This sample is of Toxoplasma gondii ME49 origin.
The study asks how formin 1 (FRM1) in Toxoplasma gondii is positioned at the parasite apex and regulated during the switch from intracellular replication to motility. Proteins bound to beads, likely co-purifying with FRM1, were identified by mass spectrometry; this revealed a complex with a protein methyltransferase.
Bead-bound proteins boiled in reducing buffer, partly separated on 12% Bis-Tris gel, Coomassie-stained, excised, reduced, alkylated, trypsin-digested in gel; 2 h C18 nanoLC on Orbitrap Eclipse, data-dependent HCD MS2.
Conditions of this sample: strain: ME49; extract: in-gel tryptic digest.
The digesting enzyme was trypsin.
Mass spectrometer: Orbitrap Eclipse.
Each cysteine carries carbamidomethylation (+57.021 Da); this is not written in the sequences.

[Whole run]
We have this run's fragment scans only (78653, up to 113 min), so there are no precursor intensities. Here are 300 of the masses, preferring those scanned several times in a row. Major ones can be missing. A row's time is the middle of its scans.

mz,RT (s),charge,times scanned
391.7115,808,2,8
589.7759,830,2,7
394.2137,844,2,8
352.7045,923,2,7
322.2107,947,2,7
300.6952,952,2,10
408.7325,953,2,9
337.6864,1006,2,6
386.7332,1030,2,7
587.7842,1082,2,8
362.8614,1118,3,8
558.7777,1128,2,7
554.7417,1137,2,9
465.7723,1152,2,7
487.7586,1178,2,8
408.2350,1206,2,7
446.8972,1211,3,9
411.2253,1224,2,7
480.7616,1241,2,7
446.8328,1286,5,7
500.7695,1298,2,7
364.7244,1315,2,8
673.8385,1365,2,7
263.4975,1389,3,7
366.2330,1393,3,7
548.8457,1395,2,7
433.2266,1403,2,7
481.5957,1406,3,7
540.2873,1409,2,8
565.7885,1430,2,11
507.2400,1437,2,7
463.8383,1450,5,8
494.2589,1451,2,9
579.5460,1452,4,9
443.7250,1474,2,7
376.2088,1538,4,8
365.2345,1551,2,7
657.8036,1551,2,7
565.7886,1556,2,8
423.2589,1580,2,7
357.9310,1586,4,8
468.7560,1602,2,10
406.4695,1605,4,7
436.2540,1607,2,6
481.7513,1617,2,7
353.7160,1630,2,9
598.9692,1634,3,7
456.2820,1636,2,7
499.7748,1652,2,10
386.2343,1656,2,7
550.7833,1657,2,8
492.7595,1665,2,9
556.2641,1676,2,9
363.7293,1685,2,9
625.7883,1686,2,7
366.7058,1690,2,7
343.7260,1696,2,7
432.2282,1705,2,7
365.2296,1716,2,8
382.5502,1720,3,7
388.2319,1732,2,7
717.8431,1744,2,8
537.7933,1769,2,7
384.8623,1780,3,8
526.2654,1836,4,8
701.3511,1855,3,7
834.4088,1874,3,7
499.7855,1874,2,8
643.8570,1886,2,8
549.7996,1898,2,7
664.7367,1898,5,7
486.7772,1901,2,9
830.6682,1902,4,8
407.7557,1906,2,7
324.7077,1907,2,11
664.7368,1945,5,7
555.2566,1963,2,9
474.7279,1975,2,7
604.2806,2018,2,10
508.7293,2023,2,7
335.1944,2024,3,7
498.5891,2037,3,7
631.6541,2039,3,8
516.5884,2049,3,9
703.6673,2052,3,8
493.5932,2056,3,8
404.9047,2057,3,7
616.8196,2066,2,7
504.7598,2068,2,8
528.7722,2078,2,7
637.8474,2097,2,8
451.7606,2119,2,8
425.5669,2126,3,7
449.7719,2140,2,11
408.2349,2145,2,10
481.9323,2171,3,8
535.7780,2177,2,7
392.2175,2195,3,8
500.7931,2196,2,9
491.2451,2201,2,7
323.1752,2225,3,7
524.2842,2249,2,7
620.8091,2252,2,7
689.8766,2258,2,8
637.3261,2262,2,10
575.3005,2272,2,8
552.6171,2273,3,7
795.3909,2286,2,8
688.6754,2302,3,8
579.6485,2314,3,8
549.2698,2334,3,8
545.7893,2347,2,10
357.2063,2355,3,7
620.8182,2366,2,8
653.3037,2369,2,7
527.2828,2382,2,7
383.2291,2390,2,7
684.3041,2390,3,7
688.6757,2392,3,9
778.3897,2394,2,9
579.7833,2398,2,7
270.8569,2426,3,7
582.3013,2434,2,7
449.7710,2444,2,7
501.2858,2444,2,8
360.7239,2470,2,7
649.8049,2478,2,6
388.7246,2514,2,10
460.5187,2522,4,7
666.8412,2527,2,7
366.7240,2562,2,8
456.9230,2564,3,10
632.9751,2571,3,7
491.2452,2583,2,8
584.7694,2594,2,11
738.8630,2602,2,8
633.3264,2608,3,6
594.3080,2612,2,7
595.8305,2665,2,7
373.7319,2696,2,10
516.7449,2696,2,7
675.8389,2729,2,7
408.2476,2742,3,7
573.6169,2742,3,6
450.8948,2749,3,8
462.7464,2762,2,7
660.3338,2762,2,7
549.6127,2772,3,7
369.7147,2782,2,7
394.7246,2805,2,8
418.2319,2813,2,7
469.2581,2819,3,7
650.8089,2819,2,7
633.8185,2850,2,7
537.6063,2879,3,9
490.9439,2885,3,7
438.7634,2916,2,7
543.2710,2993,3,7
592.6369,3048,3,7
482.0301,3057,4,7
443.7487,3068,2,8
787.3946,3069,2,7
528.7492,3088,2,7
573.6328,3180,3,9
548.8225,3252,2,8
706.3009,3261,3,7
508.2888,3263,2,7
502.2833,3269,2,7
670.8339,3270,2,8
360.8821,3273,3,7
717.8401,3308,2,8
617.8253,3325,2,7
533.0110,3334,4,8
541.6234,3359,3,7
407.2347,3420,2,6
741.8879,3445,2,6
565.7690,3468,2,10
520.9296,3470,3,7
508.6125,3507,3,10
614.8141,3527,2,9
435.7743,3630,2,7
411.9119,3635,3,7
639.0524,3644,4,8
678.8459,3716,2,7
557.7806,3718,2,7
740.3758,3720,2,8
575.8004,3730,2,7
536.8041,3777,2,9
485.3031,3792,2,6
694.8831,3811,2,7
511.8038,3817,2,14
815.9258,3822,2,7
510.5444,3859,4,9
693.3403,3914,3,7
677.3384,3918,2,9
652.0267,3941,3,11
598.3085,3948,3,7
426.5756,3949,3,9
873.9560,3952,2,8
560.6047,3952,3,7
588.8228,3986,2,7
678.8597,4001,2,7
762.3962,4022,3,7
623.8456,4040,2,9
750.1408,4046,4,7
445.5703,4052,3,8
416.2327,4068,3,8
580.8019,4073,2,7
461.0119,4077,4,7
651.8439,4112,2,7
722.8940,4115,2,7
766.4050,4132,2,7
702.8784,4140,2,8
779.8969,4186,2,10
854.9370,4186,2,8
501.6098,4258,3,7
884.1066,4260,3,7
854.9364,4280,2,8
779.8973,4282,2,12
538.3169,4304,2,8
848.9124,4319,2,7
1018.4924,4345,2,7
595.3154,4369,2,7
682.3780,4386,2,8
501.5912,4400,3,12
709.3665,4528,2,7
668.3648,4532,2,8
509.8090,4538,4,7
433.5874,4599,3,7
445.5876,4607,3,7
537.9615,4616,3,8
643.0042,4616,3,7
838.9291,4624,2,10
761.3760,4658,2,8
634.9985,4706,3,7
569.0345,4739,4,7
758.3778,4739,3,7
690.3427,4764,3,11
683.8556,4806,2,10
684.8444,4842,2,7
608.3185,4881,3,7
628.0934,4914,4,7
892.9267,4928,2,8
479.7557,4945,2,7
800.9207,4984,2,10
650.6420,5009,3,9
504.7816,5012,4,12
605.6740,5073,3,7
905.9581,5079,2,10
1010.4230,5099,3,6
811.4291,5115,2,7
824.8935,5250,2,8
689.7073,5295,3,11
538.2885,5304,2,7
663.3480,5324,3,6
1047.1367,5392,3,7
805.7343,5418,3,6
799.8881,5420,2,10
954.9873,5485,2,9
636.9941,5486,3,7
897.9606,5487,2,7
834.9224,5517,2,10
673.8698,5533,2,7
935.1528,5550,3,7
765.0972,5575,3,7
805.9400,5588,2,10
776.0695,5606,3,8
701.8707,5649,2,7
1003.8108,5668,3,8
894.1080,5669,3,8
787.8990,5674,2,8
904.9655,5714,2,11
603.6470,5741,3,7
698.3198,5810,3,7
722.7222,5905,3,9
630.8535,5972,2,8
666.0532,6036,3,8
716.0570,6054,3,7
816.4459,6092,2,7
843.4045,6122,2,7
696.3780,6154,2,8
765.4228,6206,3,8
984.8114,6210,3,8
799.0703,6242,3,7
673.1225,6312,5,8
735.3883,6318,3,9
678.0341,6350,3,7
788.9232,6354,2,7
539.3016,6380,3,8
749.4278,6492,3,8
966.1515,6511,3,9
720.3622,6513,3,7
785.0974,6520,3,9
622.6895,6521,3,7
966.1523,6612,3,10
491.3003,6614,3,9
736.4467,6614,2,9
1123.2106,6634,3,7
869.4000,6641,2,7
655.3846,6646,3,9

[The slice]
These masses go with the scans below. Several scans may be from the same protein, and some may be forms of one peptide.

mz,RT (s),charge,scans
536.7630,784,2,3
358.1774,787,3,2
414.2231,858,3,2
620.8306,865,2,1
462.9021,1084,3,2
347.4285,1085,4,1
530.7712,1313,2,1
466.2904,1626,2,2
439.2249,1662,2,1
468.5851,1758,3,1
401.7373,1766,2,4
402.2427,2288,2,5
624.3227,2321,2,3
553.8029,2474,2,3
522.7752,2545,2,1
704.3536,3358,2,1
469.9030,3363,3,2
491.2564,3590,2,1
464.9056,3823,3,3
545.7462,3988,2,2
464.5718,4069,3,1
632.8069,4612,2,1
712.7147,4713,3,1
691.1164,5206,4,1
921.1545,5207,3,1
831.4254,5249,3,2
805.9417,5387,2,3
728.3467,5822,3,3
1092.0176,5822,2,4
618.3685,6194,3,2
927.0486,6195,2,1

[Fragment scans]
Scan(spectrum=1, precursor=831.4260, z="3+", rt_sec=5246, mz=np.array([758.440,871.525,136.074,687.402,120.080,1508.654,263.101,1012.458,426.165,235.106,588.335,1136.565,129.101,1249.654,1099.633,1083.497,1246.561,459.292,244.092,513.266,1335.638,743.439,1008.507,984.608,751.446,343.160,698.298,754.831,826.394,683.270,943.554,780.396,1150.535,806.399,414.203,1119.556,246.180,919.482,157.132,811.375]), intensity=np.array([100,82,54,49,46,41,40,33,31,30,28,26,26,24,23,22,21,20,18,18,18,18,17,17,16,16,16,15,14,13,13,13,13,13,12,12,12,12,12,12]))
Assigned peaks:
y2 +VK	246.180
y4 +NV	459.292
y5 +E	588.335
y6 +V	687.402
y7 +A	758.440
y8 +I	871.525
y9 +I	984.608
y10 +D	1099.633
b2 +FD	263.101
b3 +Y	426.165
b6 +AGE	683.270
b10	1150.535
b13 +NED	1508.654
b13++	754.831
y1-H2O	129.101
a2	235.106
internal-EN	244.092
internal-VEN	343.160
internal-PLENED	698.298
imm(F)	120.080
imm(Y)	136.074
Match: FDYAGEKPLENEDIIAVENVVK (confidence 0.99)
Source protein: Alanine--tRNA ligase (TGME49_219540, S8EMZ1)
Probably co-isolated: TLLSEEALADLASSSR (2+), giving y8 806.399, y9 919.482, y11 1119.556, y13 1335.638

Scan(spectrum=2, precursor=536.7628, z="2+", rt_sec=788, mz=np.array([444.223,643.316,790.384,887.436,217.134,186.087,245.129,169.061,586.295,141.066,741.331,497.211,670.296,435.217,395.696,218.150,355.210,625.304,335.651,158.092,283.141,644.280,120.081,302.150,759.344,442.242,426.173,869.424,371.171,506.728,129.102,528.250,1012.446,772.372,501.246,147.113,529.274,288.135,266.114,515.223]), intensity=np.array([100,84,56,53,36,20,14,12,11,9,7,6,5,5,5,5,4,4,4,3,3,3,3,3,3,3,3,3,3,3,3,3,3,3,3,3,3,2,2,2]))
Assigned peaks:
y1 +K	147.113
y2 +A	218.150
y3 +H	355.210
y4 +S	442.242
y5 +S	529.274
y6 +G	586.295
y7 +G	643.316
y8 +F	790.384
y8++	395.696
y9 +P	887.436
y9++	444.223
y10++ +N	501.246
b2 +AN	186.087
b3 +P	283.141
y1-H2O	129.102
y7-H2O	625.304
y8-H2O	772.372
y9-H2O	869.424
y9-H2O++	435.217
b2-NH3	169.061
b3-NH3	266.114
a2	158.092
p-NH3++	528.250
internal-PF-CO	217.134
internal-PF	245.129
internal-PFG	302.150
imm(F)	120.081
Match: ANPFGGSSHAK (confidence 0.99)
Source protein: Ribosomal protein RPS23 (RPS23, A0A125YRX2)

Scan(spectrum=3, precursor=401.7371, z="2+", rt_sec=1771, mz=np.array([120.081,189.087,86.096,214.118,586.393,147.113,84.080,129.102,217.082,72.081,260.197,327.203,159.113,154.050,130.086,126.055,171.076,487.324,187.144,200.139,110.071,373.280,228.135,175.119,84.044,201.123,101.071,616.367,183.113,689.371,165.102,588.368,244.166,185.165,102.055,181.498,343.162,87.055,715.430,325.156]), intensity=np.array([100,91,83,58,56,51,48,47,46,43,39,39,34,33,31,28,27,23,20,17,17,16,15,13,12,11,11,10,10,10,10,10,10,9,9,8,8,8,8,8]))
Assigned peaks:
y1 +K	147.113
y2 +L	260.197
y3 +I	373.280
y4 +N	487.324
y4++	244.166
y5 +V	586.393
y6 +E	715.430
b2 +SE	217.082
y1-H2O	129.102
y1-NH3	130.086
a2	189.087
internal-NI-CO	200.139
internal-VN	214.118
internal-NI	228.135
internal-VNI	327.203
internal-EVN	343.162
imm(V)	72.081
imm(E-H2O)	84.044
imm(K-NH3)	84.080
imm(L/I)	86.096
imm(N)	87.055
imm(E)	102.055
Match: SEVNILK (confidence 0.99)
Source protein: non-specific serine/threonine protein kinase (TGME49_235750, A0A125YXB2)

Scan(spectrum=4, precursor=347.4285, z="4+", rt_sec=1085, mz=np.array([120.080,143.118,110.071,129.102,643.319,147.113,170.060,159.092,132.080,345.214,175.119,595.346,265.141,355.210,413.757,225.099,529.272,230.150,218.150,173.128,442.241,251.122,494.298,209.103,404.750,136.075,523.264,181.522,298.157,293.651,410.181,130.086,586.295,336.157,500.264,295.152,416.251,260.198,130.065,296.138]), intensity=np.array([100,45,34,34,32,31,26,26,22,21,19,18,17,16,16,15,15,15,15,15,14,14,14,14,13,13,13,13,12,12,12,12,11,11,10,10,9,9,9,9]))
Compared with scan 2, the neutral mass is about 314.17 Da heavier. The peaks in common include scan 2's y1, y2, y3, y4, y5, y6 and y7. Shifted by that mass: that scan's b2 to 500.264 (b4 here).
Assigned peaks:
y1 +K	147.113
y2 +A	218.150
y3 +H	355.210
y4 +S	442.241
y5 +S	529.272
y5++	265.141
y6 +G	586.295
y6++	293.651
y7 +G	643.319
b4	500.264
y1-H2O	129.102
y1-NH3	130.086
b2-NH3	298.157
internal-HA	209.103
internal-SH	225.099
internal-SHA	296.138
imm(H)	110.071
imm(F)	120.080
imm(W)	159.092
Match: WKANPFGGSSHAK (confidence 0.99)
Source protein: Ribosomal protein RPS23 (RPS23, A0A125YRX2)

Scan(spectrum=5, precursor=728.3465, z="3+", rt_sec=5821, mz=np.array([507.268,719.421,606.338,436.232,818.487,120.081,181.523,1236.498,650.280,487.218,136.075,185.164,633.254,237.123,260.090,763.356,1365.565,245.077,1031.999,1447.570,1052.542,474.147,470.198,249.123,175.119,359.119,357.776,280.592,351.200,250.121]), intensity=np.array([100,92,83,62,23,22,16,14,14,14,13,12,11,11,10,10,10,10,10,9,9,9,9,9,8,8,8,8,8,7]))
Assigned peaks:
y1 +R	175.119
y4 +GFG	436.232
y5 +A	507.268
y6 +V	606.338
y7 +L	719.421
y8 +V	818.487
b3 +DGS	260.090
b5 +LN	487.218
b6 +Y	650.280
b7 +I	763.356
b11	1236.498
b12 +E	1365.565
b6-NH3	633.254
b13-NH3	1447.570
internal-DE	245.077
internal-DEN	359.119
internal-DEND	474.147
imm(F)	120.081
imm(Y)	136.075
Match: DGSLNYIDENDEVLVAGFGR (confidence 0.99)
Source protein: Ribosomal protein RPS23 (RPS23, A0A125YRX2)

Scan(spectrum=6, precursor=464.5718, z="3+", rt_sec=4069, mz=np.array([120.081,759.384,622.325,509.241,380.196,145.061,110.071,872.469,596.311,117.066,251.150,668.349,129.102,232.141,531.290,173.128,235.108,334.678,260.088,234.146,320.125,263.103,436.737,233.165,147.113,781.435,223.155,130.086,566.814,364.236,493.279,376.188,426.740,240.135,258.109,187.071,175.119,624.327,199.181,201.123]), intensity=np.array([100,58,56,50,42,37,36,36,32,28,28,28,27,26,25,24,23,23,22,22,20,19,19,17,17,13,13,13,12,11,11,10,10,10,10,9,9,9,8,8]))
Assigned peaks:
y1 +K	147.113
y2 +S	234.146
y5 +GSM	509.241
y6 +I	622.325
y7 +H	759.384
y7++	380.196
y8 +L	872.469
y8++	436.737
y9++ +I	493.279
y10++ +F	566.814
y11++ +D	624.327
b2 +SG	145.061
b3 +D	260.088
y1-H2O	129.102
y1-NH3	130.086
a2	117.066
internal-LH-CO	223.155
internal-DF-CO	235.108
internal-LH	251.150
internal-DF	263.103
internal-GDF	320.125
internal-ILH	364.236
internal-DFI	376.188
imm(H)	110.071
imm(F)	120.081
Match: SGDFILHIGSMSK (confidence 0.99)
Source protein: Alanine--tRNA ligase (TGME49_219540, S8EMZ1)

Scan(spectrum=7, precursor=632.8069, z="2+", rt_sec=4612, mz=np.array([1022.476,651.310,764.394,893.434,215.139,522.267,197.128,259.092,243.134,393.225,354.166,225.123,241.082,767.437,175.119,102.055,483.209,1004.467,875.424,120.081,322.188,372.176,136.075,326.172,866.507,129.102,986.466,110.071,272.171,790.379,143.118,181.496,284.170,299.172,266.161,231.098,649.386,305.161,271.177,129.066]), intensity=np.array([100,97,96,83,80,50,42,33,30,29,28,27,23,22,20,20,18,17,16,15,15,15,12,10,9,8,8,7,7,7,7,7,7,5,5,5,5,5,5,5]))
Assigned peaks:
y1 +R	175.119
y2 +F	322.188
y3 +A	393.225
y4 +E	522.267
y5 +E	651.310
y6 +L	764.394
y7 +E	893.434
y8 +E	1022.476
b2 +EL	243.134
b3 +E	372.176
y2-NH3	305.161
y7-H2O	875.424
y8-H2O	1004.467
b2-H2O	225.123
b3-H2O	354.166
b4-H2O	483.209
a1	102.055
a2	215.139
internal-EE-CO	231.098
internal-EE-H2O	241.082
internal-EE	259.092
imm(F)	120.081
Match: ELEELEEAFR (confidence 0.99)
Source protein: Alanine--tRNA ligase (TGME49_219540, S8EMZ1)

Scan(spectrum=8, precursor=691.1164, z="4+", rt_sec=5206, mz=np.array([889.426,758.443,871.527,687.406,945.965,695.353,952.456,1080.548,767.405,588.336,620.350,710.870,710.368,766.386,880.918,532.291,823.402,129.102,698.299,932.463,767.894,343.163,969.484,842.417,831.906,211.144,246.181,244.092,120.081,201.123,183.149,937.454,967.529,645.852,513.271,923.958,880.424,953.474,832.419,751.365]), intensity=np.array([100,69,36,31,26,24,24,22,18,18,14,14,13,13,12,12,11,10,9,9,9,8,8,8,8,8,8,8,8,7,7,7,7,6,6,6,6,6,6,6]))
Relative to scan 1, this peptide measures about 269.18 Da heavier. Recurring here: scan 1's y2, y5, y6, y7 and y8. Shifted by that mass, divided by the ion's charge: that scan's b2 to 532.291 (b4 here), b3 to 695.353 (b5 here), b6 to 952.456 (b8 here), b13++ to 889.426 (b15++ here).
Assigned peaks:
y2 +VK	246.181
y5 +ENV	588.336
y6 +V	687.406
y7 +A	758.443
y8 +I	871.527
b4	532.291
b5 +Y	695.353
b6 +A	766.386
b7 +G	823.402
b8 +E	952.456
b9 +K	1080.548
b11++ +PL	645.852
b12++ +E	710.368
b14++ +NE	831.906
b15++ +D	889.426
b16++ +I	945.965
y1-H2O	129.102
b15-H2O++	880.424
b15-NH3++	880.918
b16-NH3++	937.454
internal-PL-CO	183.149
internal-PL	211.144
internal-EN	244.092
internal-VEN	343.163
internal-PLENED	698.299
imm(F)	120.081
b12++ 13C	710.870
Match: LRFDYAGEKPLENEDIIAVENVVK (confidence 0.99)
Source protein: Alanine--tRNA ligase (TGME49_219540, S8EMZ1)

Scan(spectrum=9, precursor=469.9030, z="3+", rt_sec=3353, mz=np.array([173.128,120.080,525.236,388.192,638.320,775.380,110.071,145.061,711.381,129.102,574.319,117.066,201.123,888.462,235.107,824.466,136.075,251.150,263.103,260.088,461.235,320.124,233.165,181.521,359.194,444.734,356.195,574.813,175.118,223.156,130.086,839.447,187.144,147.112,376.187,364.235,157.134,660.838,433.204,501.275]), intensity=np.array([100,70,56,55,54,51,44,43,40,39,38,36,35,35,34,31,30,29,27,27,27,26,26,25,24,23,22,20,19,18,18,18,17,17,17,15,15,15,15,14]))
Against scan 6, this peptide measures about 15.99 Da heavier. Shared peaks include that scan's b2, b3 and y1. Moved by the same mass, divided by the ion's charge: that scan's y5 to 525.236, y6 to 638.320, y7 to 775.380, y7++ to 388.192, y8 to 888.462.
Assigned peaks:
y1 +K	147.112
y5	525.236
y6 +I	638.320
y7 +H	775.380
y7++	388.192
y8 +L	888.462
y8++	444.734
y9++ +I	501.275
y10++ +F	574.813
y12++ +GD	660.838
b2 +SG	145.061
b3 +D	260.088
y1-H2O	129.102
y1-NH3	130.086
y5-CH4SO	461.235
y6-CH4SO	574.319
y7-CH4SO	711.381
y7-CH4SO++	356.195
y8-CH4SO	824.466
a2	117.066
internal-LH-CO	223.156
internal-DF-CO	235.107
internal-LH	251.150
internal-DF	263.103
internal-GDF	320.124
internal-ILH	364.235
internal-DFI	376.187
imm(H)	110.071
imm(F)	120.080
Match: SGDFILHIGSM(ox)SK (confidence 0.99)
Source protein: Alanine--tRNA ligase (TGME49_219540, S8EMZ1)

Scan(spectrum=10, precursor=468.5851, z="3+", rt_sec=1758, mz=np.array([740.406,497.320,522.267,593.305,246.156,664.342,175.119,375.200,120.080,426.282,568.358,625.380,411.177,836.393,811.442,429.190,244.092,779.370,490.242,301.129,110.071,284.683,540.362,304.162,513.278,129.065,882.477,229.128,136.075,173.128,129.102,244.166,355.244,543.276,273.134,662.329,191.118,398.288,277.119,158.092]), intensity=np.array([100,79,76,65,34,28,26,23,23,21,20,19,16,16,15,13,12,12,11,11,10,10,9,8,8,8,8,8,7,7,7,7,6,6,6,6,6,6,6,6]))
Assigned peaks:
y1 +R	175.119
y2 +A	246.156
y3 +E	375.200
y4 +F	522.267
y5 +A	593.305
y6 +A	664.342
y7 +D	779.370
y8 +G	836.393
b3 +RVV	355.244
b4 +A	426.282
b5 +A	497.320
b6 +A	568.358
b6++	284.683
b7 +G	625.380
b8 +D	740.406
b9 +A	811.442
b10 +A	882.477
y1-NH3	158.092
y2-NH3	229.128
b2-NH3++	120.080
a4	398.288
a6	540.362
internal-AG	129.065
internal-AGD	244.092
internal-FE	277.119
Match: RVVAAAGDAAFEAR (confidence 0.99)
Source protein: Alanine--tRNA ligase (TGME49_219540, S8EMZ1)

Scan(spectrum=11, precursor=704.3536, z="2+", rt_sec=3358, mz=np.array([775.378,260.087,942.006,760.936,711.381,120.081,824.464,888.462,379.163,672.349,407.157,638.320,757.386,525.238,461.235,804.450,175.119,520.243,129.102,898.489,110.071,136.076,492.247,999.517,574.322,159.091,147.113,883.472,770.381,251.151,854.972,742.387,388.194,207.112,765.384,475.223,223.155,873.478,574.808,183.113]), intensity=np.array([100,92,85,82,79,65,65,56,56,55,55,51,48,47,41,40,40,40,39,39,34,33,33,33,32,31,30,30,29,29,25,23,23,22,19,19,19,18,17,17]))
Same neutral mass as scan 9, at another charge and at about the same time. Recurring here: scan 9's b3, y1, y5, y6, y7, y7++, y8 and y10++.
Assigned peaks:
y1 +K	147.113
y5	525.238
y6 +I	638.320
y7 +H	775.378
y7++	388.194
y8 +L	888.462
y10++ +FI	574.808
b3 +SGD	260.087
b4 +F	407.157
b5 +I	520.243
b7 +LH	770.381
b8 +I	883.472
y1-H2O	129.102
y5-CH4SO	461.235
y6-CH4SO	574.322
y7-CH4SO	711.381
y8-CH4SO	824.464
a4	379.163
a5	492.247
a7	742.387
p-CH4SO++	672.349
imm(H)	110.071
imm(F)	120.081
Match: SGDFILHIGSM(ox)SK (confidence 0.99)
Source protein: Alanine--tRNA ligase (TGME49_219540, S8EMZ1)

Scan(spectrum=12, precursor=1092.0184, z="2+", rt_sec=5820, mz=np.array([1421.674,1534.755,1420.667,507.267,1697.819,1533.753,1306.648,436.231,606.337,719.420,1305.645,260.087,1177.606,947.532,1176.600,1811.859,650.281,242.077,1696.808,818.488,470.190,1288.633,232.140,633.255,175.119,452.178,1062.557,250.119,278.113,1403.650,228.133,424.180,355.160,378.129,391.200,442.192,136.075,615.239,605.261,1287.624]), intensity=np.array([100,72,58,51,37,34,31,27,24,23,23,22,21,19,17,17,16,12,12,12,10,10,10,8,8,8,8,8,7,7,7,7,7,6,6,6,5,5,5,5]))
The same neutral mass as scan 5, in a different charge state and at about the same time. The peaks in common include that scan's b3, b6, y1, y4, y5, y6, y7 and y8.
Assigned peaks:
y1 +R	175.119
y2 +G	232.140
y4 +GF	436.231
y5 +A	507.267
y6 +V	606.337
y7 +L	719.420
y8 +V	818.488
y9 +E	947.532
y10 +D	1062.557
y11 +N	1176.600
y12 +E	1305.645
y13 +D	1420.667
y14 +I	1533.753
y15 +Y	1696.808
b3 +DGS	260.087
b6 +LNY	650.281
y12-H2O	1287.624
y13-NH3	1403.650
b3-H2O	242.077
b4-H2O	355.160
b5-NH3	470.190
b6-NH3	633.255
internal-LN	228.133
internal-NY-CO	250.119
internal-NY	278.113
internal-LNY	391.200
imm(Y)	136.075
y11 13C	1177.606
y12 13C	1306.648
y13 13C	1421.674
Match: DGSLNYIDENDEVLVAGFGR (confidence 0.99)
Source protein: Ribosomal protein RPS23 (RPS23, A0A125YRX2)

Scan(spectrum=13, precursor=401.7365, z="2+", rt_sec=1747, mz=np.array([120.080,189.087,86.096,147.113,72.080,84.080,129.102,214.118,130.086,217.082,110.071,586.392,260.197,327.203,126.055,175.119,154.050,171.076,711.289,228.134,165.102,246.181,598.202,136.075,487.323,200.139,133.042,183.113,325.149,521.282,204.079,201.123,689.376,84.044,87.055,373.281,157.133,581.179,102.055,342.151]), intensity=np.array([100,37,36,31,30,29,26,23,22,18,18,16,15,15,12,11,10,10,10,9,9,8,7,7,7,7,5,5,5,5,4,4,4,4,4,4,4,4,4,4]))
The same precursor as scan 3 and at about the same time. Recurring here: that scan's b2, y1, y2, y3, y4 and y5.
Assigned peaks:
y1 +K	147.113
y2 +L	260.197
y3 +I	373.281
y4 +N	487.323
y5 +V	586.392
b2 +SE	217.082
y1-H2O	129.102
y1-NH3	130.086
a2	189.087
internal-VNI	327.203
imm(V)	72.080
imm(E-H2O)	84.044
imm(K-NH3)	84.080
imm(L/I)	86.096
imm(N)	87.055
imm(E)	102.055
Match: SEVNILK (confidence 0.99)
Source protein: non-specific serine/threonine protein kinase (TGME49_235750, A0A125YXB2)

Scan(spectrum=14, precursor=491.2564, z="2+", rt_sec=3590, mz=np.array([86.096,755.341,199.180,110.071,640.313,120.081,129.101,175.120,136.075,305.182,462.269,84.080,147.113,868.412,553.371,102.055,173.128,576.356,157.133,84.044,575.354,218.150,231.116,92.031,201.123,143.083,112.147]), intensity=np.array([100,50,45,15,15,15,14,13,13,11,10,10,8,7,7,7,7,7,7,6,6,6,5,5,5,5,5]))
Assigned peaks:
y1 +K	147.113
y2 +A	218.150
y3 +S	305.182
y6 +FGM	640.313
y7 +D	755.341
y1-H2O	129.101
y2-NH3	201.123
a2	199.180
imm(K-NH3)	84.080
imm(L/I)	86.096
imm(F)	120.081
Match: LIDFGMSAK (confidence 0.99)
Source protein: non-specific serine/threonine protein kinase (TGME49_235750, A0A125YXB2)

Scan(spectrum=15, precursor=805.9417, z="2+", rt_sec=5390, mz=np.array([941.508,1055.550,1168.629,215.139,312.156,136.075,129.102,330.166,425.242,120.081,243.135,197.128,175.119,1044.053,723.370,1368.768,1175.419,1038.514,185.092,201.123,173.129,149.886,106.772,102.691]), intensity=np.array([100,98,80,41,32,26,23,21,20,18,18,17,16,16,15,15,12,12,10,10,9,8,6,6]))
Assigned peaks:
y1 +R	175.119
y8	941.508
y9 +N	1055.550
y10 +I	1168.629
y12 +SI	1368.768
b2 +EL	243.135
b3 +S	330.166
y9-NH3	1038.514
b3-H2O	312.156
b4-H2O	425.242
a2	215.139
internal-LS-CO	173.129
internal-LS	201.123
Match: ELSIINPENLELAR (confidence 0.90)
Source protein: non-specific serine/threonine protein kinase (TGME49_235750, A0A125YXB2)

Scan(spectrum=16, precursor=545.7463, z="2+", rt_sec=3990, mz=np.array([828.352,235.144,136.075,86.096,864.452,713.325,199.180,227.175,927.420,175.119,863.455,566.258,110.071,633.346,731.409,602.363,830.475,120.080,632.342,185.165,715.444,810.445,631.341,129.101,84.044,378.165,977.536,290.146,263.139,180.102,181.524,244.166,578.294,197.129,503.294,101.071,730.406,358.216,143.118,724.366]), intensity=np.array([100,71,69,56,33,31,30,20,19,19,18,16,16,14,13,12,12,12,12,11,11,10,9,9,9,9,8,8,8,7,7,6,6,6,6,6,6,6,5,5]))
Assigned peaks:
y1 +R	175.119
y2 +D	290.146
y4 +FE	566.258
y5 +F	713.325
y6 +D	828.352
y7 +V	927.420
b2 +YV	263.139
b3 +D	378.165
a2	235.144
imm(E-H2O)	84.044
imm(F)	120.080
imm(Y)	136.075
Match: YVDFFEDR (confidence 0.99)
Source protein: non-specific serine/threonine protein kinase (TGME49_235750, A0A125YXB2)

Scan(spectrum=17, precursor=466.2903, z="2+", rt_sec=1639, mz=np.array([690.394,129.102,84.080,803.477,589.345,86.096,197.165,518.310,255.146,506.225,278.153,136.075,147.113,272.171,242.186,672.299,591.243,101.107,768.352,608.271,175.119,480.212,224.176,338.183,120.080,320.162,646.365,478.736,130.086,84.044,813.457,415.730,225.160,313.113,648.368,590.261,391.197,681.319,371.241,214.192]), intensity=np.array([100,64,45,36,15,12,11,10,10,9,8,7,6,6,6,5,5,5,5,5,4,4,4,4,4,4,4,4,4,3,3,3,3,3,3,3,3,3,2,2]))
Assigned peaks:
y1 +R	175.119
y2 +P	272.171
y3 +V	371.241
y4 +F	518.310
y5 +A	589.345
y6 +T	690.394
y7 +I	803.477
b2 +KI	242.186
y2-NH3	255.146
b2-H2O	224.176
b2-NH3	225.160
a1	101.107
a2	214.192
internal-TAF	320.162
imm(K-NH3)	84.080
imm(L/I)	86.096
imm(F)	120.080
Match: KITAFVPR (confidence 0.99)
Source protein: Ribosomal protein RPS23 (RPS23, A0A125YRX2)
Probably co-isolated: KFDDPSVQSDMK (3+), giving y1 147.113, y2 278.153, b3 391.197, y4 480.212, b4 506.225, y5 608.271

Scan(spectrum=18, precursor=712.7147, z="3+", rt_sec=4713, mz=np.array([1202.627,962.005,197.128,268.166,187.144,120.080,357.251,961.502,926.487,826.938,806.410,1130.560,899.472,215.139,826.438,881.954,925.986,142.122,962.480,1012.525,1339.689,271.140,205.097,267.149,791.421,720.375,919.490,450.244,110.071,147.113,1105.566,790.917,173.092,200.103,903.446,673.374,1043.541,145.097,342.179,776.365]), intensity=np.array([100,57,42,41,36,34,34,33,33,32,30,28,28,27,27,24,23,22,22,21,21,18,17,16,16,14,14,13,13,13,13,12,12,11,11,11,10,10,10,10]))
Assigned peaks:
y1 +K	147.113
y3 +PL	357.251
y7	806.410
y8 +I	919.490
y9 +W	1105.566
y10 +P	1202.627
y11 +H	1339.689
y13++ +LQ	790.917
y14++ +A	826.438
y16++ +AQ	925.986
y17++ +A	961.502
b2 +LT	215.139
y15-NH3++	881.954
b2-H2O	197.128
b3-H2O	268.166
a2	187.144
internal-TA-CO	145.097
internal-TA	173.092
internal-AQ	200.103
internal-AAQ	271.140
internal-AAQA	342.179
internal-ALQH	450.244
imm(H)	110.071
y13++ 13C	791.421
y14++ 13C	826.938
y16++ 13C	926.487
y17++ 13C	962.005
Match: LTAAQALQHPWISTCTPLK (confidence 0.99)
Source protein: non-specific serine/threonine protein kinase (TGME49_235750, A0A125YXB2)

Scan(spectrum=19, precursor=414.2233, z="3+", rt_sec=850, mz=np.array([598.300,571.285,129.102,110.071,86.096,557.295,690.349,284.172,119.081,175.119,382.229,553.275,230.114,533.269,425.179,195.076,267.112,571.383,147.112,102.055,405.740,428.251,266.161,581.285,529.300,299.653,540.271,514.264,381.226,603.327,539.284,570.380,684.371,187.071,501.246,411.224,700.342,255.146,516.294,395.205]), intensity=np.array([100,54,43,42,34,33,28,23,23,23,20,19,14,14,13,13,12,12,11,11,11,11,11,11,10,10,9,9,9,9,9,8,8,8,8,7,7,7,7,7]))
Assigned peaks:
y1 +K	147.112
y2 +H	284.172
y4 +TE	514.264
y5 +G	571.285
y6 +L	684.371
b4	428.251
b5 +E	557.295
y1-H2O	129.102
y2-H2O	266.161
y3-H2O	395.205
y5-H2O	553.275
b4-NH3	411.224
b5-H2O	539.284
b5-NH3	540.271
a5	529.300
internal-GTEH	425.179
imm(L/I)	86.096
imm(E)	102.055
imm(H)	110.071
Match: KLGEELGTEHK (confidence 0.99)
Source protein: Alanine--tRNA ligase (TGME49_219540, S8EMZ1)

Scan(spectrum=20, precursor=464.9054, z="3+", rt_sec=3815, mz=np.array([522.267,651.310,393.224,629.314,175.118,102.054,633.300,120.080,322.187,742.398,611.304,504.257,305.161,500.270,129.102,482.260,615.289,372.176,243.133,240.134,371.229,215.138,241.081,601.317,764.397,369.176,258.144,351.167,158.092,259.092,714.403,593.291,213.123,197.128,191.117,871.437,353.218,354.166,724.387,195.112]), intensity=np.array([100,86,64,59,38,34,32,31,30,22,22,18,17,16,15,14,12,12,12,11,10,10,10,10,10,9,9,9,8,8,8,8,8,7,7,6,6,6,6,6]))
Relative to scan 7, the neutral mass is about 128.10 Da heavier. The peaks in common include scan 7's y1, y2, y3, y4, y5 and y6. Shifted by that mass: scan 7's b2 to 371.229 (b3 here), b3 to 500.270 (b4 here).
Assigned peaks:
y1 +R	175.118
y2 +F	322.187
y3 +A	393.224
y4 +E	522.267
y5 +E	651.310
y6 +L	764.397
b2 +KE	258.144
b3 +L	371.229
b4 +E	500.270
b5 +E	629.314
b6 +L	742.398
b7 +E	871.437
y1-NH3	158.092
y2-NH3	305.161
y4-H2O	504.257
y5-H2O	633.300
b2-H2O	240.134
b3-H2O	353.218
b4-H2O	482.260
b5-H2O	611.304
b6-H2O	724.387
a5	601.317
a6	714.403
internal-EL-CO	215.138
internal-EE-H2O	241.081
internal-EL	243.133
internal-EE	259.092
internal-ELE-H2O	354.166
internal-ELE	372.176
imm(E)	102.054
imm(F)	120.080
Match: KELEELEEAFR (confidence 0.99)
Source protein: Alanine--tRNA ligase (TGME49_219540, S8EMZ1)

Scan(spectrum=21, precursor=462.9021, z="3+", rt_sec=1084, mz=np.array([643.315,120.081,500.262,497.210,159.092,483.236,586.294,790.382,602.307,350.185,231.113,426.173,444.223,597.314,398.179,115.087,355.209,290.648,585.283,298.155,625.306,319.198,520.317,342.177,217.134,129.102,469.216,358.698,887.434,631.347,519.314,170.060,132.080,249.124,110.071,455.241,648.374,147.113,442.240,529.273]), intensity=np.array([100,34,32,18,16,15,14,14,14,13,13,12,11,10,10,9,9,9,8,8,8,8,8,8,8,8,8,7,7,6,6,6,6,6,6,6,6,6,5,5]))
The same neutral mass as scan 4, at another charge and at about the same time. Shared peaks include scan 4's b4, y1, y3, y4, y5, y6 and y7.
Assigned peaks:
y1 +K	147.113
y3 +HA	355.209
y4 +S	442.240
y5 +S	529.273
y6 +G	586.294
y7 +G	643.315
y8 +F	790.382
y9 +P	887.434
y9++	444.223
b4	500.262
b5 +P	597.314
b11++	585.283
y1-H2O	129.102
y7-H2O	625.306
b2-NH3	298.155
b4-NH3	483.236
b5-NH3++	290.648
imm(H)	110.071
imm(F)	120.081
imm(W)	159.092
Match: WKANPFGGSSHAK (confidence 0.99)
Source protein: Ribosomal protein RPS23 (RPS23, A0A125YRX2)

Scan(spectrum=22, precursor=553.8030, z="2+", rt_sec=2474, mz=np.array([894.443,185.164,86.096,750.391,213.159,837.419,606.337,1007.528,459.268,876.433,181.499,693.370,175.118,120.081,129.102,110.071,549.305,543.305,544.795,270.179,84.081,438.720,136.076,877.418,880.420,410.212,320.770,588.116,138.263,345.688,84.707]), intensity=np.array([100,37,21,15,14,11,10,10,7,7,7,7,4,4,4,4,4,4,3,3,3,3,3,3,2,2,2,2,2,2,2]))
Assigned peaks:
y1 +R	175.118
y4 +GQV	459.268
y5 +F	606.337
y6 +S	693.370
y7 +G	750.391
y8 +S	837.419
y9 +G	894.443
y10 +L	1007.528
b2 +VL	213.159
b3 +G	270.179
y8-H2O++	410.212
y9-H2O	876.433
y9-NH3	877.418
y9-H2O++	438.720
a2	185.164
p-H2O++	544.795
imm(L/I)	86.096
imm(F)	120.081
Match: VLGSGSFGQVR (confidence 0.99)
Source protein: non-specific serine/threonine protein kinase (TGME49_235750, A0A125YXB2)

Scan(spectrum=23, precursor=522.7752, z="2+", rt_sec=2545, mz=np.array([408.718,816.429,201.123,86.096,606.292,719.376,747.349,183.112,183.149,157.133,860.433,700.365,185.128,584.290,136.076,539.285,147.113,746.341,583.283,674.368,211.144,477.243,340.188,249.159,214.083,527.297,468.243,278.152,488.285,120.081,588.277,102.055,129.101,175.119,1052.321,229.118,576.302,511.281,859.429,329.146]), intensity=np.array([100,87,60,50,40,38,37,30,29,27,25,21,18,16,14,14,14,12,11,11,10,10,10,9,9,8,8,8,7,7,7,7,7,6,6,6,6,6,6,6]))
Assigned peaks:
y1 +K	147.113
y2 +M	278.152
y5 +EQA	606.292
y6 +L	719.376
y7 +P	816.429
y7++	408.718
b2 +EV	229.118
y1-H2O	129.101
y5-H2O	588.277
a1	102.055
a2	201.123
internal-PL-CO	183.149
internal-PL	211.144
internal-EQA	329.146
internal-PLE	340.188
internal-PLEQ	468.243
internal-PLEQA	539.285
imm(L/I)	86.096
Match: EVPLEQAMK (confidence 0.99)
Source protein: Alanine--tRNA ligase (TGME49_219540, S8EMZ1)

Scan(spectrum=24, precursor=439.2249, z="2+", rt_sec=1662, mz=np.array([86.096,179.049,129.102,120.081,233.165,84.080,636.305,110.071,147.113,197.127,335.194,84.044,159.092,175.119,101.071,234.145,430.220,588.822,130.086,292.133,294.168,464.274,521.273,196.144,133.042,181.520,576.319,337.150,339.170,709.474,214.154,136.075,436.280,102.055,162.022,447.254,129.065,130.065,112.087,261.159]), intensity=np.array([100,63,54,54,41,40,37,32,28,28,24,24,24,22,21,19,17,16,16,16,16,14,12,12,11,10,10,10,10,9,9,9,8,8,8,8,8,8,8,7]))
Assigned peaks:
y1 +K	147.113
y2 +S	234.145
y3 +T	335.194
y4 +W	521.273
y5 +D	636.305
y1-H2O	129.102
y1-NH3	130.086
b3-H2O	339.170
a1	101.071
a2	214.154
p-H2O++	430.220
imm(Q-NH3)	84.044
imm(K-NH3)	84.080
imm(L/I)	86.096
imm(W)	159.092
Match: QLDWTSK (confidence 0.99)
Source protein: non-specific serine/threonine protein kinase (TGME49_235750, A0A125YXB2)

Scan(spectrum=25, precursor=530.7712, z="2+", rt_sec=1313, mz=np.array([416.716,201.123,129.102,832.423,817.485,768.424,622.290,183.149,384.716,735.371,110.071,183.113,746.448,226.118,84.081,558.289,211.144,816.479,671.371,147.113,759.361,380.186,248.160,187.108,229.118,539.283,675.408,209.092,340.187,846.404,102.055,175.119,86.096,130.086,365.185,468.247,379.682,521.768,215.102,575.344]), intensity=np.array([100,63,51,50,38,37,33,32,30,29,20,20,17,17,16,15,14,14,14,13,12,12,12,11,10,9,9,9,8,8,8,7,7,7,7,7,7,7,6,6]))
Against scan 23, the neutral mass is about 15.99 Da heavier. Shared peaks include scan 23's b2 and y1. Moved by the same mass, divided by the ion's charge: that scan's y5 to 622.290, y6 to 735.371, y7 to 832.423, y7++ to 416.716.
Assigned peaks:
y1 +K	147.113
y3 +AM(ox)	365.185
y5 +EQ	622.290
y6 +L	735.371
y7 +P	832.423
y7++	416.716
b2 +EV	229.118
y1-H2O	129.102
y1-NH3	130.086
y5-CH4SO	558.289
y6-CH4SO	671.371
y7-CH4SO	768.424
y7-CH4SO++	384.716
a1	102.055
a2	201.123
p-H2O++	521.768
internal-PL-CO	183.149
internal-PL	211.144
internal-PLE	340.187
internal-PLEQ	468.247
internal-PLEQA	539.283
imm(K-NH3)	84.081
imm(L/I)	86.096
Match: EVPLEQAM(ox)K (confidence 0.99)
Source protein: Alanine--tRNA ligase (TGME49_219540, S8EMZ1)

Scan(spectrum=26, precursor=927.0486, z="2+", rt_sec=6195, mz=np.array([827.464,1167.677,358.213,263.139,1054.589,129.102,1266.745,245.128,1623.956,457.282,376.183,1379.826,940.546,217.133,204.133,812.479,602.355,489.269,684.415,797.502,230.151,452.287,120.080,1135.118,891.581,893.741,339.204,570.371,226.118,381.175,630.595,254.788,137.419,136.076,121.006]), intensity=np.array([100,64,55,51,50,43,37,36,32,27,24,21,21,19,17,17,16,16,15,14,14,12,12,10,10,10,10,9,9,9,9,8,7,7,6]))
Assigned peaks:
y2 +GK	204.133
y4 +GD	376.183
y5 +L	489.269
y6 +L	602.355
y8 +PQ	827.464
y9 +L	940.546
y10 +N	1054.589
y11 +L	1167.677
y12 +V	1266.745
y13 +L	1379.826
y15 +PF	1623.956
y15++	812.479
b2 +TK	230.151
b8++	457.282
y1-H2O	129.102
internal-PF-CO	217.133
internal-PQ	226.118
internal-PF	245.128
internal-LPQ	339.204
internal-PFL	358.213
internal-LPQL	452.287
internal-PFLVL	570.371
imm(F)	120.080
Match: TKPFLVLNLPQLLGDGK (confidence 0.99)
Source protein: Alanine--tRNA ligase (TGME49_219540, S8EMZ1)

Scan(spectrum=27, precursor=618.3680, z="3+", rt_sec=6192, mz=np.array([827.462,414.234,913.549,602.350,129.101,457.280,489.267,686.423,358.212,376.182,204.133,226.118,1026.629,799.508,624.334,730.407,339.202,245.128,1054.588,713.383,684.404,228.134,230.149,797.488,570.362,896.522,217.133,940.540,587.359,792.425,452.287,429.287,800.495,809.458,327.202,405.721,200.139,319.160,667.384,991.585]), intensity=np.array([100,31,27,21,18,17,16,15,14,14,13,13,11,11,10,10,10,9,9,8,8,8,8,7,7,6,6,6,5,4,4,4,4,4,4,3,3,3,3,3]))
Same neutral mass as scan 26, at another charge and at about the same time. Shared peaks include that scan's b8++, y2, y4, y5, y6, y8, y9 and y10.
Assigned peaks:
y2 +GK	204.133
y3 +D	319.160
y4 +G	376.182
y5 +L	489.267
y6 +L	602.350
y7 +Q	730.407
y8 +P	827.462
y8++	414.234
y9 +L	940.540
y10 +N	1054.588
b2 +TK	230.149
b3 +P	327.202
b5 +FL	587.359
b6 +V	686.423
b7 +L	799.508
b8 +N	913.549
b8++	457.280
b9 +L	1026.629
y1-H2O	129.101
y7-NH3	713.383
y8-H2O	809.458
y8-NH3++	405.721
b8-NH3	896.522
internal-LN-CO	200.139
internal-PF-CO	217.133
internal-PQ	226.118
internal-LN	228.134
internal-PF	245.128
internal-LPQ	339.202
internal-PFL	358.212
internal-LPQL	452.287
internal-PFLVL	570.362
internal-PQLLGD	624.334
internal-PFLVLN	684.404
Match: TKPFLVLNLPQLLGDGK (confidence 0.99)
Source protein: Alanine--tRNA ligase (TGME49_219540, S8EMZ1)

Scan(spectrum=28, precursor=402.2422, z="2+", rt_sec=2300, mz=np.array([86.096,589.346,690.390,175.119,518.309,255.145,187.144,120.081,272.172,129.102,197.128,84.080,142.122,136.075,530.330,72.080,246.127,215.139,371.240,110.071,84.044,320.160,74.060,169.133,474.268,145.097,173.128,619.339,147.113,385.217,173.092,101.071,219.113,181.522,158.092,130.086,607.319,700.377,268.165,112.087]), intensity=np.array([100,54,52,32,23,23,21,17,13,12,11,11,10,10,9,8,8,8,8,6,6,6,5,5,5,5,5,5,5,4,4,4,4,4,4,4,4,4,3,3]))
Relative to scan 17, this peptide measures about 128.10 Da lighter. Recurring here: scan 17's y1, y2, y3, y4, y5 and y6.
Assigned peaks:
y1 +R	175.119
y2 +P	272.172
y3 +V	371.240
y4 +F	518.309
y5 +A	589.346
y6 +T	690.390
b2 +IT	215.139
y1-NH3	158.092
y2-NH3	255.145
b2-H2O	197.128
b3-H2O	268.165
a2	187.144
internal-TA-CO	145.097
internal-TA	173.092
internal-AF	219.113
internal-TAF	320.160
imm(V)	72.080
imm(T)	74.060
imm(L/I)	86.096
imm(R-NH3)	112.087
imm(F)	120.081
Match: ITAFVPR (confidence 0.99)
Source protein: Ribosomal protein RPS23 (RPS23, A0A125YRX2)

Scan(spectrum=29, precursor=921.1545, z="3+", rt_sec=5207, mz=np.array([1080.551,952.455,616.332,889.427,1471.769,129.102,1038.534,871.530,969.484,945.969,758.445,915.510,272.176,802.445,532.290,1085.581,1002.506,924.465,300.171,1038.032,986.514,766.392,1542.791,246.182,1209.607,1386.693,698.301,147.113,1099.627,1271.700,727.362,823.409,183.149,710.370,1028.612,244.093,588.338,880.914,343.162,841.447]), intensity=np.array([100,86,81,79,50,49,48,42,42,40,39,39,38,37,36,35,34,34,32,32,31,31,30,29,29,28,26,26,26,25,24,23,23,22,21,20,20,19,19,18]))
The same neutral mass as scan 8, at another charge and at about the same time. Shared peaks include scan 8's b9, b12++, b15++, b16++, y2, y5, y7 and y8.
Assigned peaks:
y1 +K	147.113
y2 +V	246.182
y5 +ENV	588.338
y7 +AV	758.445
y8 +I	871.530
y13	1471.769
b4	532.290
b6 +YA	766.392
b7 +G	823.409
b8 +E	952.455
b9 +K	1080.551
b12++ +PLE	710.370
b15++ +NED	889.427
b16++ +I	945.969
b17++ +I	1002.506
b18++ +A	1038.032
y1-H2O	129.102
b15-NH3++	880.914
a8	924.465
internal-EN	244.093
internal-VEN	343.162
internal-PLENED	698.301
b18++ 13C	1038.534
Match: LRFDYAGEKPLENEDIIAVENVVK (confidence 0.99)
Source protein: Alanine--tRNA ligase (TGME49_219540, S8EMZ1)

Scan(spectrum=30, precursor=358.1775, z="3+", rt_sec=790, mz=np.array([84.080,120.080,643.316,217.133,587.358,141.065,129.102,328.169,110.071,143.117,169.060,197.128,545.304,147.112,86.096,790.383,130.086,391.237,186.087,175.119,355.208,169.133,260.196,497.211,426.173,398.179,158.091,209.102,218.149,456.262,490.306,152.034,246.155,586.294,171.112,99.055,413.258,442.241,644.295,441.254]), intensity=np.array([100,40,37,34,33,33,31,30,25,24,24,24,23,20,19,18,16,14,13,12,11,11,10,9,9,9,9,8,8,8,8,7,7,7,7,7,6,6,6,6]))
The same neutral mass as scan 2, in a different charge state and at about the same time. Recurring here: scan 2's b2, y1, y2, y3, y4, y6, y7 and y8.
Assigned peaks:
y1 +K	147.112
y2 +A	218.149
y3 +H	355.208
y4 +S	442.241
y6 +GS	586.294
y7 +G	643.316
y8 +F	790.383
b2 +AN	186.087
y1-H2O	129.102
y1-NH3	130.086
b2-NH3	169.060
a2	158.091
imm(K-NH3)	84.080
imm(H)	110.071
imm(F)	120.080
Match: ANPFGGSSHAK (confidence 0.99)
Source protein: Ribosomal protein RPS23 (RPS23, A0A125YRX2)

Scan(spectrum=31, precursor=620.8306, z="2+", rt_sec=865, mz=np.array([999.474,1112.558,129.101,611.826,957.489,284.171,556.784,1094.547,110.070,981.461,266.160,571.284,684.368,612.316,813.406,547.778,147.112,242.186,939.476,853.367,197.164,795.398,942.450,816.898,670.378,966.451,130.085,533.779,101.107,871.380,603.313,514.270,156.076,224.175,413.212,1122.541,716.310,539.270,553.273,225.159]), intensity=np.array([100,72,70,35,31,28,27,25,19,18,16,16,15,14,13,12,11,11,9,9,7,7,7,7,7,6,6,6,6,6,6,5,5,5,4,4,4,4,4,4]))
Same neutral mass as scan 19, at another charge and at about the same time. Shared peaks include that scan's y1, y2, y5 and y6.
Assigned peaks:
y1 +K	147.112
y2 +H	284.171
y3 +E	413.212
y5 +GT	571.284
y6 +L	684.368
y7 +E	813.406
y8 +E	942.450
y9 +G	999.474
y10 +L	1112.558
y10++	556.784
b2 +KL	242.186
b6	670.378
b9 +GTE	957.489
b10 +H	1094.547
b10++	547.778
y1-H2O	129.101
y1-NH3	130.085
y2-H2O	266.160
y5-H2O	553.273
y7-H2O	795.398
y9-H2O	981.461
b2-H2O	224.175
b2-NH3	225.159
b9-H2O	939.476
b10-NH3++	539.270
a1	101.107
p-H2O++	611.826
p-NH3++	612.316
imm(H)	110.070
Match: KLGEELGTEHK (confidence 0.99)
Source protein: Alanine--tRNA ligase (TGME49_219540, S8EMZ1)

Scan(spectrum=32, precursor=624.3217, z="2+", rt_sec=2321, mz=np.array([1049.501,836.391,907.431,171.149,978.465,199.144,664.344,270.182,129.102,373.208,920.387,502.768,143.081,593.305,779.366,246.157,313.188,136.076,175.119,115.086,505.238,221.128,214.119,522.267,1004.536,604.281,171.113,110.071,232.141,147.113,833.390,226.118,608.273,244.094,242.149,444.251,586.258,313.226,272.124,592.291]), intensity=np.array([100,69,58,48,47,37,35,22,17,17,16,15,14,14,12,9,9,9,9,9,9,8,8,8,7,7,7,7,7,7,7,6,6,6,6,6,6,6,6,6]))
Relative to scan 10, this peptide measures about 156.10 Da lighter. Recurring here: scan 10's y1, y2, y4, y5, y6, y7 and y8. Shifted by that mass: scan 10's b3 to 199.144 (b2 here), b4 to 270.182 (b3 here).
Assigned peaks:
y1 +R	175.119
y2 +A	246.157
y4 +FE	522.267
y5 +A	593.305
y6 +A	664.344
y7 +D	779.366
y8 +G	836.391
y9 +A	907.431
y10 +A	978.465
y11 +A	1049.501
b2 +VV	199.144
b3 +A	270.182
y4-NH3	505.238
a2	171.149
internal-AA-CO	115.086
internal-AA	143.081
internal-VA	171.113
internal-AAA	214.119
internal-VAA	242.149
internal-AGD	244.094
internal-VAAA	313.188
Match: VVAAAGDAAFEAR (confidence 0.99)
Source protein: Alanine--tRNA ligase (TGME49_219540, S8EMZ1)

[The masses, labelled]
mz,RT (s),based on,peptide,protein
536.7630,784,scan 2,ANPFGGSSHAK,RPS23
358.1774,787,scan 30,ANPFGGSSHAK,RPS23
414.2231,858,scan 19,KLGEELGTEHK,Alanine--tRNA ligase (S8EMZ1)
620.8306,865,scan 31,KLGEELGTEHK,Alanine--tRNA ligase (S8EMZ1)
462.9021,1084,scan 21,WKANPFGGSSHAK,RPS23
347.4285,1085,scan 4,WKANPFGGSSHAK,RPS23
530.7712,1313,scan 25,EVPLEQAM(ox)K,Alanine--tRNA ligase (S8EMZ1)
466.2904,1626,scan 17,KITAFVPR,RPS23
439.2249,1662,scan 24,QLDWTSK,non-specific serine/threonine protein kinase (A0A125YXB2)
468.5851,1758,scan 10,RVVAAAGDAAFEAR,Alanine--tRNA ligase (S8EMZ1)
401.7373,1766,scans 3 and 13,SEVNILK,non-specific serine/threonine protein kinase (A0A125YXB2)
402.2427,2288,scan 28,ITAFVPR,RPS23
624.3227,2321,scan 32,VVAAAGDAAFEAR,Alanine--tRNA ligase (S8EMZ1)
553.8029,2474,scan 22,VLGSGSFGQVR,non-specific serine/threonine protein kinase (A0A125YXB2)
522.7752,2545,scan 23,EVPLEQAMK,Alanine--tRNA ligase (S8EMZ1)
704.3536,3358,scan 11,SGDFILHIGSM(ox)SK,Alanine--tRNA ligase (S8EMZ1)
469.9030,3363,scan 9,SGDFILHIGSM(ox)SK,Alanine--tRNA ligase (S8EMZ1)
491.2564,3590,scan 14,LIDFGMSAK,non-specific serine/threonine protein kinase (A0A125YXB2)
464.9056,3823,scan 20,KELEELEEAFR,Alanine--tRNA ligase (S8EMZ1)
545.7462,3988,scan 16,YVDFFEDR,non-specific serine/threonine protein kinase (A0A125YXB2)
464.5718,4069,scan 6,SGDFILHIGSMSK,Alanine--tRNA ligase (S8EMZ1)
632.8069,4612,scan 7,ELEELEEAFR,Alanine--tRNA ligase (S8EMZ1)
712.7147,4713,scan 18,LTAAQALQHPWISTCTPLK,non-specific serine/threonine protein kinase (A0A125YXB2)
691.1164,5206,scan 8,LRFDYAGEKPLENEDIIAVENVVK,Alanine--tRNA ligase (S8EMZ1)
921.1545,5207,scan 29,LRFDYAGEKPLENEDIIAVENVVK,Alanine--tRNA ligase (S8EMZ1)
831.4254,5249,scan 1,FDYAGEKPLENEDIIAVENVVK,Alanine--tRNA ligase (S8EMZ1)
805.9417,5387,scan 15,ELSIINPENLELAR,non-specific serine/threonine protein kinase (A0A125YXB2)
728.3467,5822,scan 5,DGSLNYIDENDEVLVAGFGR,RPS23
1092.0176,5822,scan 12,DGSLNYIDENDEVLVAGFGR,RPS23
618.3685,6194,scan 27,TKPFLVLNLPQLLGDGK,Alanine--tRNA ligase (S8EMZ1)
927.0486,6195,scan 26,TKPFLVLNLPQLLGDGK,Alanine--tRNA ligase (S8EMZ1)

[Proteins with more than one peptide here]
- Scans 1, 6, 7, 8, 9, 10, 11, 19, 20, 23, 25, 26, 27, 29, 31 and 32: 10 peptides of Alanine--tRNA ligase (TGME49_219540, S8EMZ1). These scans cover residues 846-858, 950-973, 986-994, 1069-1093 and 1158-1185 of its 1280 residues.
- Scans 2, 4, 5, 12, 17, 21, 28 and 30: 5 peptides of Ribosomal protein RPS23 (RPS23, A0A125YRX2). These scans cover residues 36-48 and 80-107 of its 143 residues.
- Scans 3, 13, 14, 15, 16, 18, 22 and 24: 7 peptides of non-specific serine/threonine protein kinase (TGME49_235750, A0A125YXB2). These scans cover residues 32-42, 81-87, 97-104, 176-184, 249-255 and 280-312 of its 363 residues.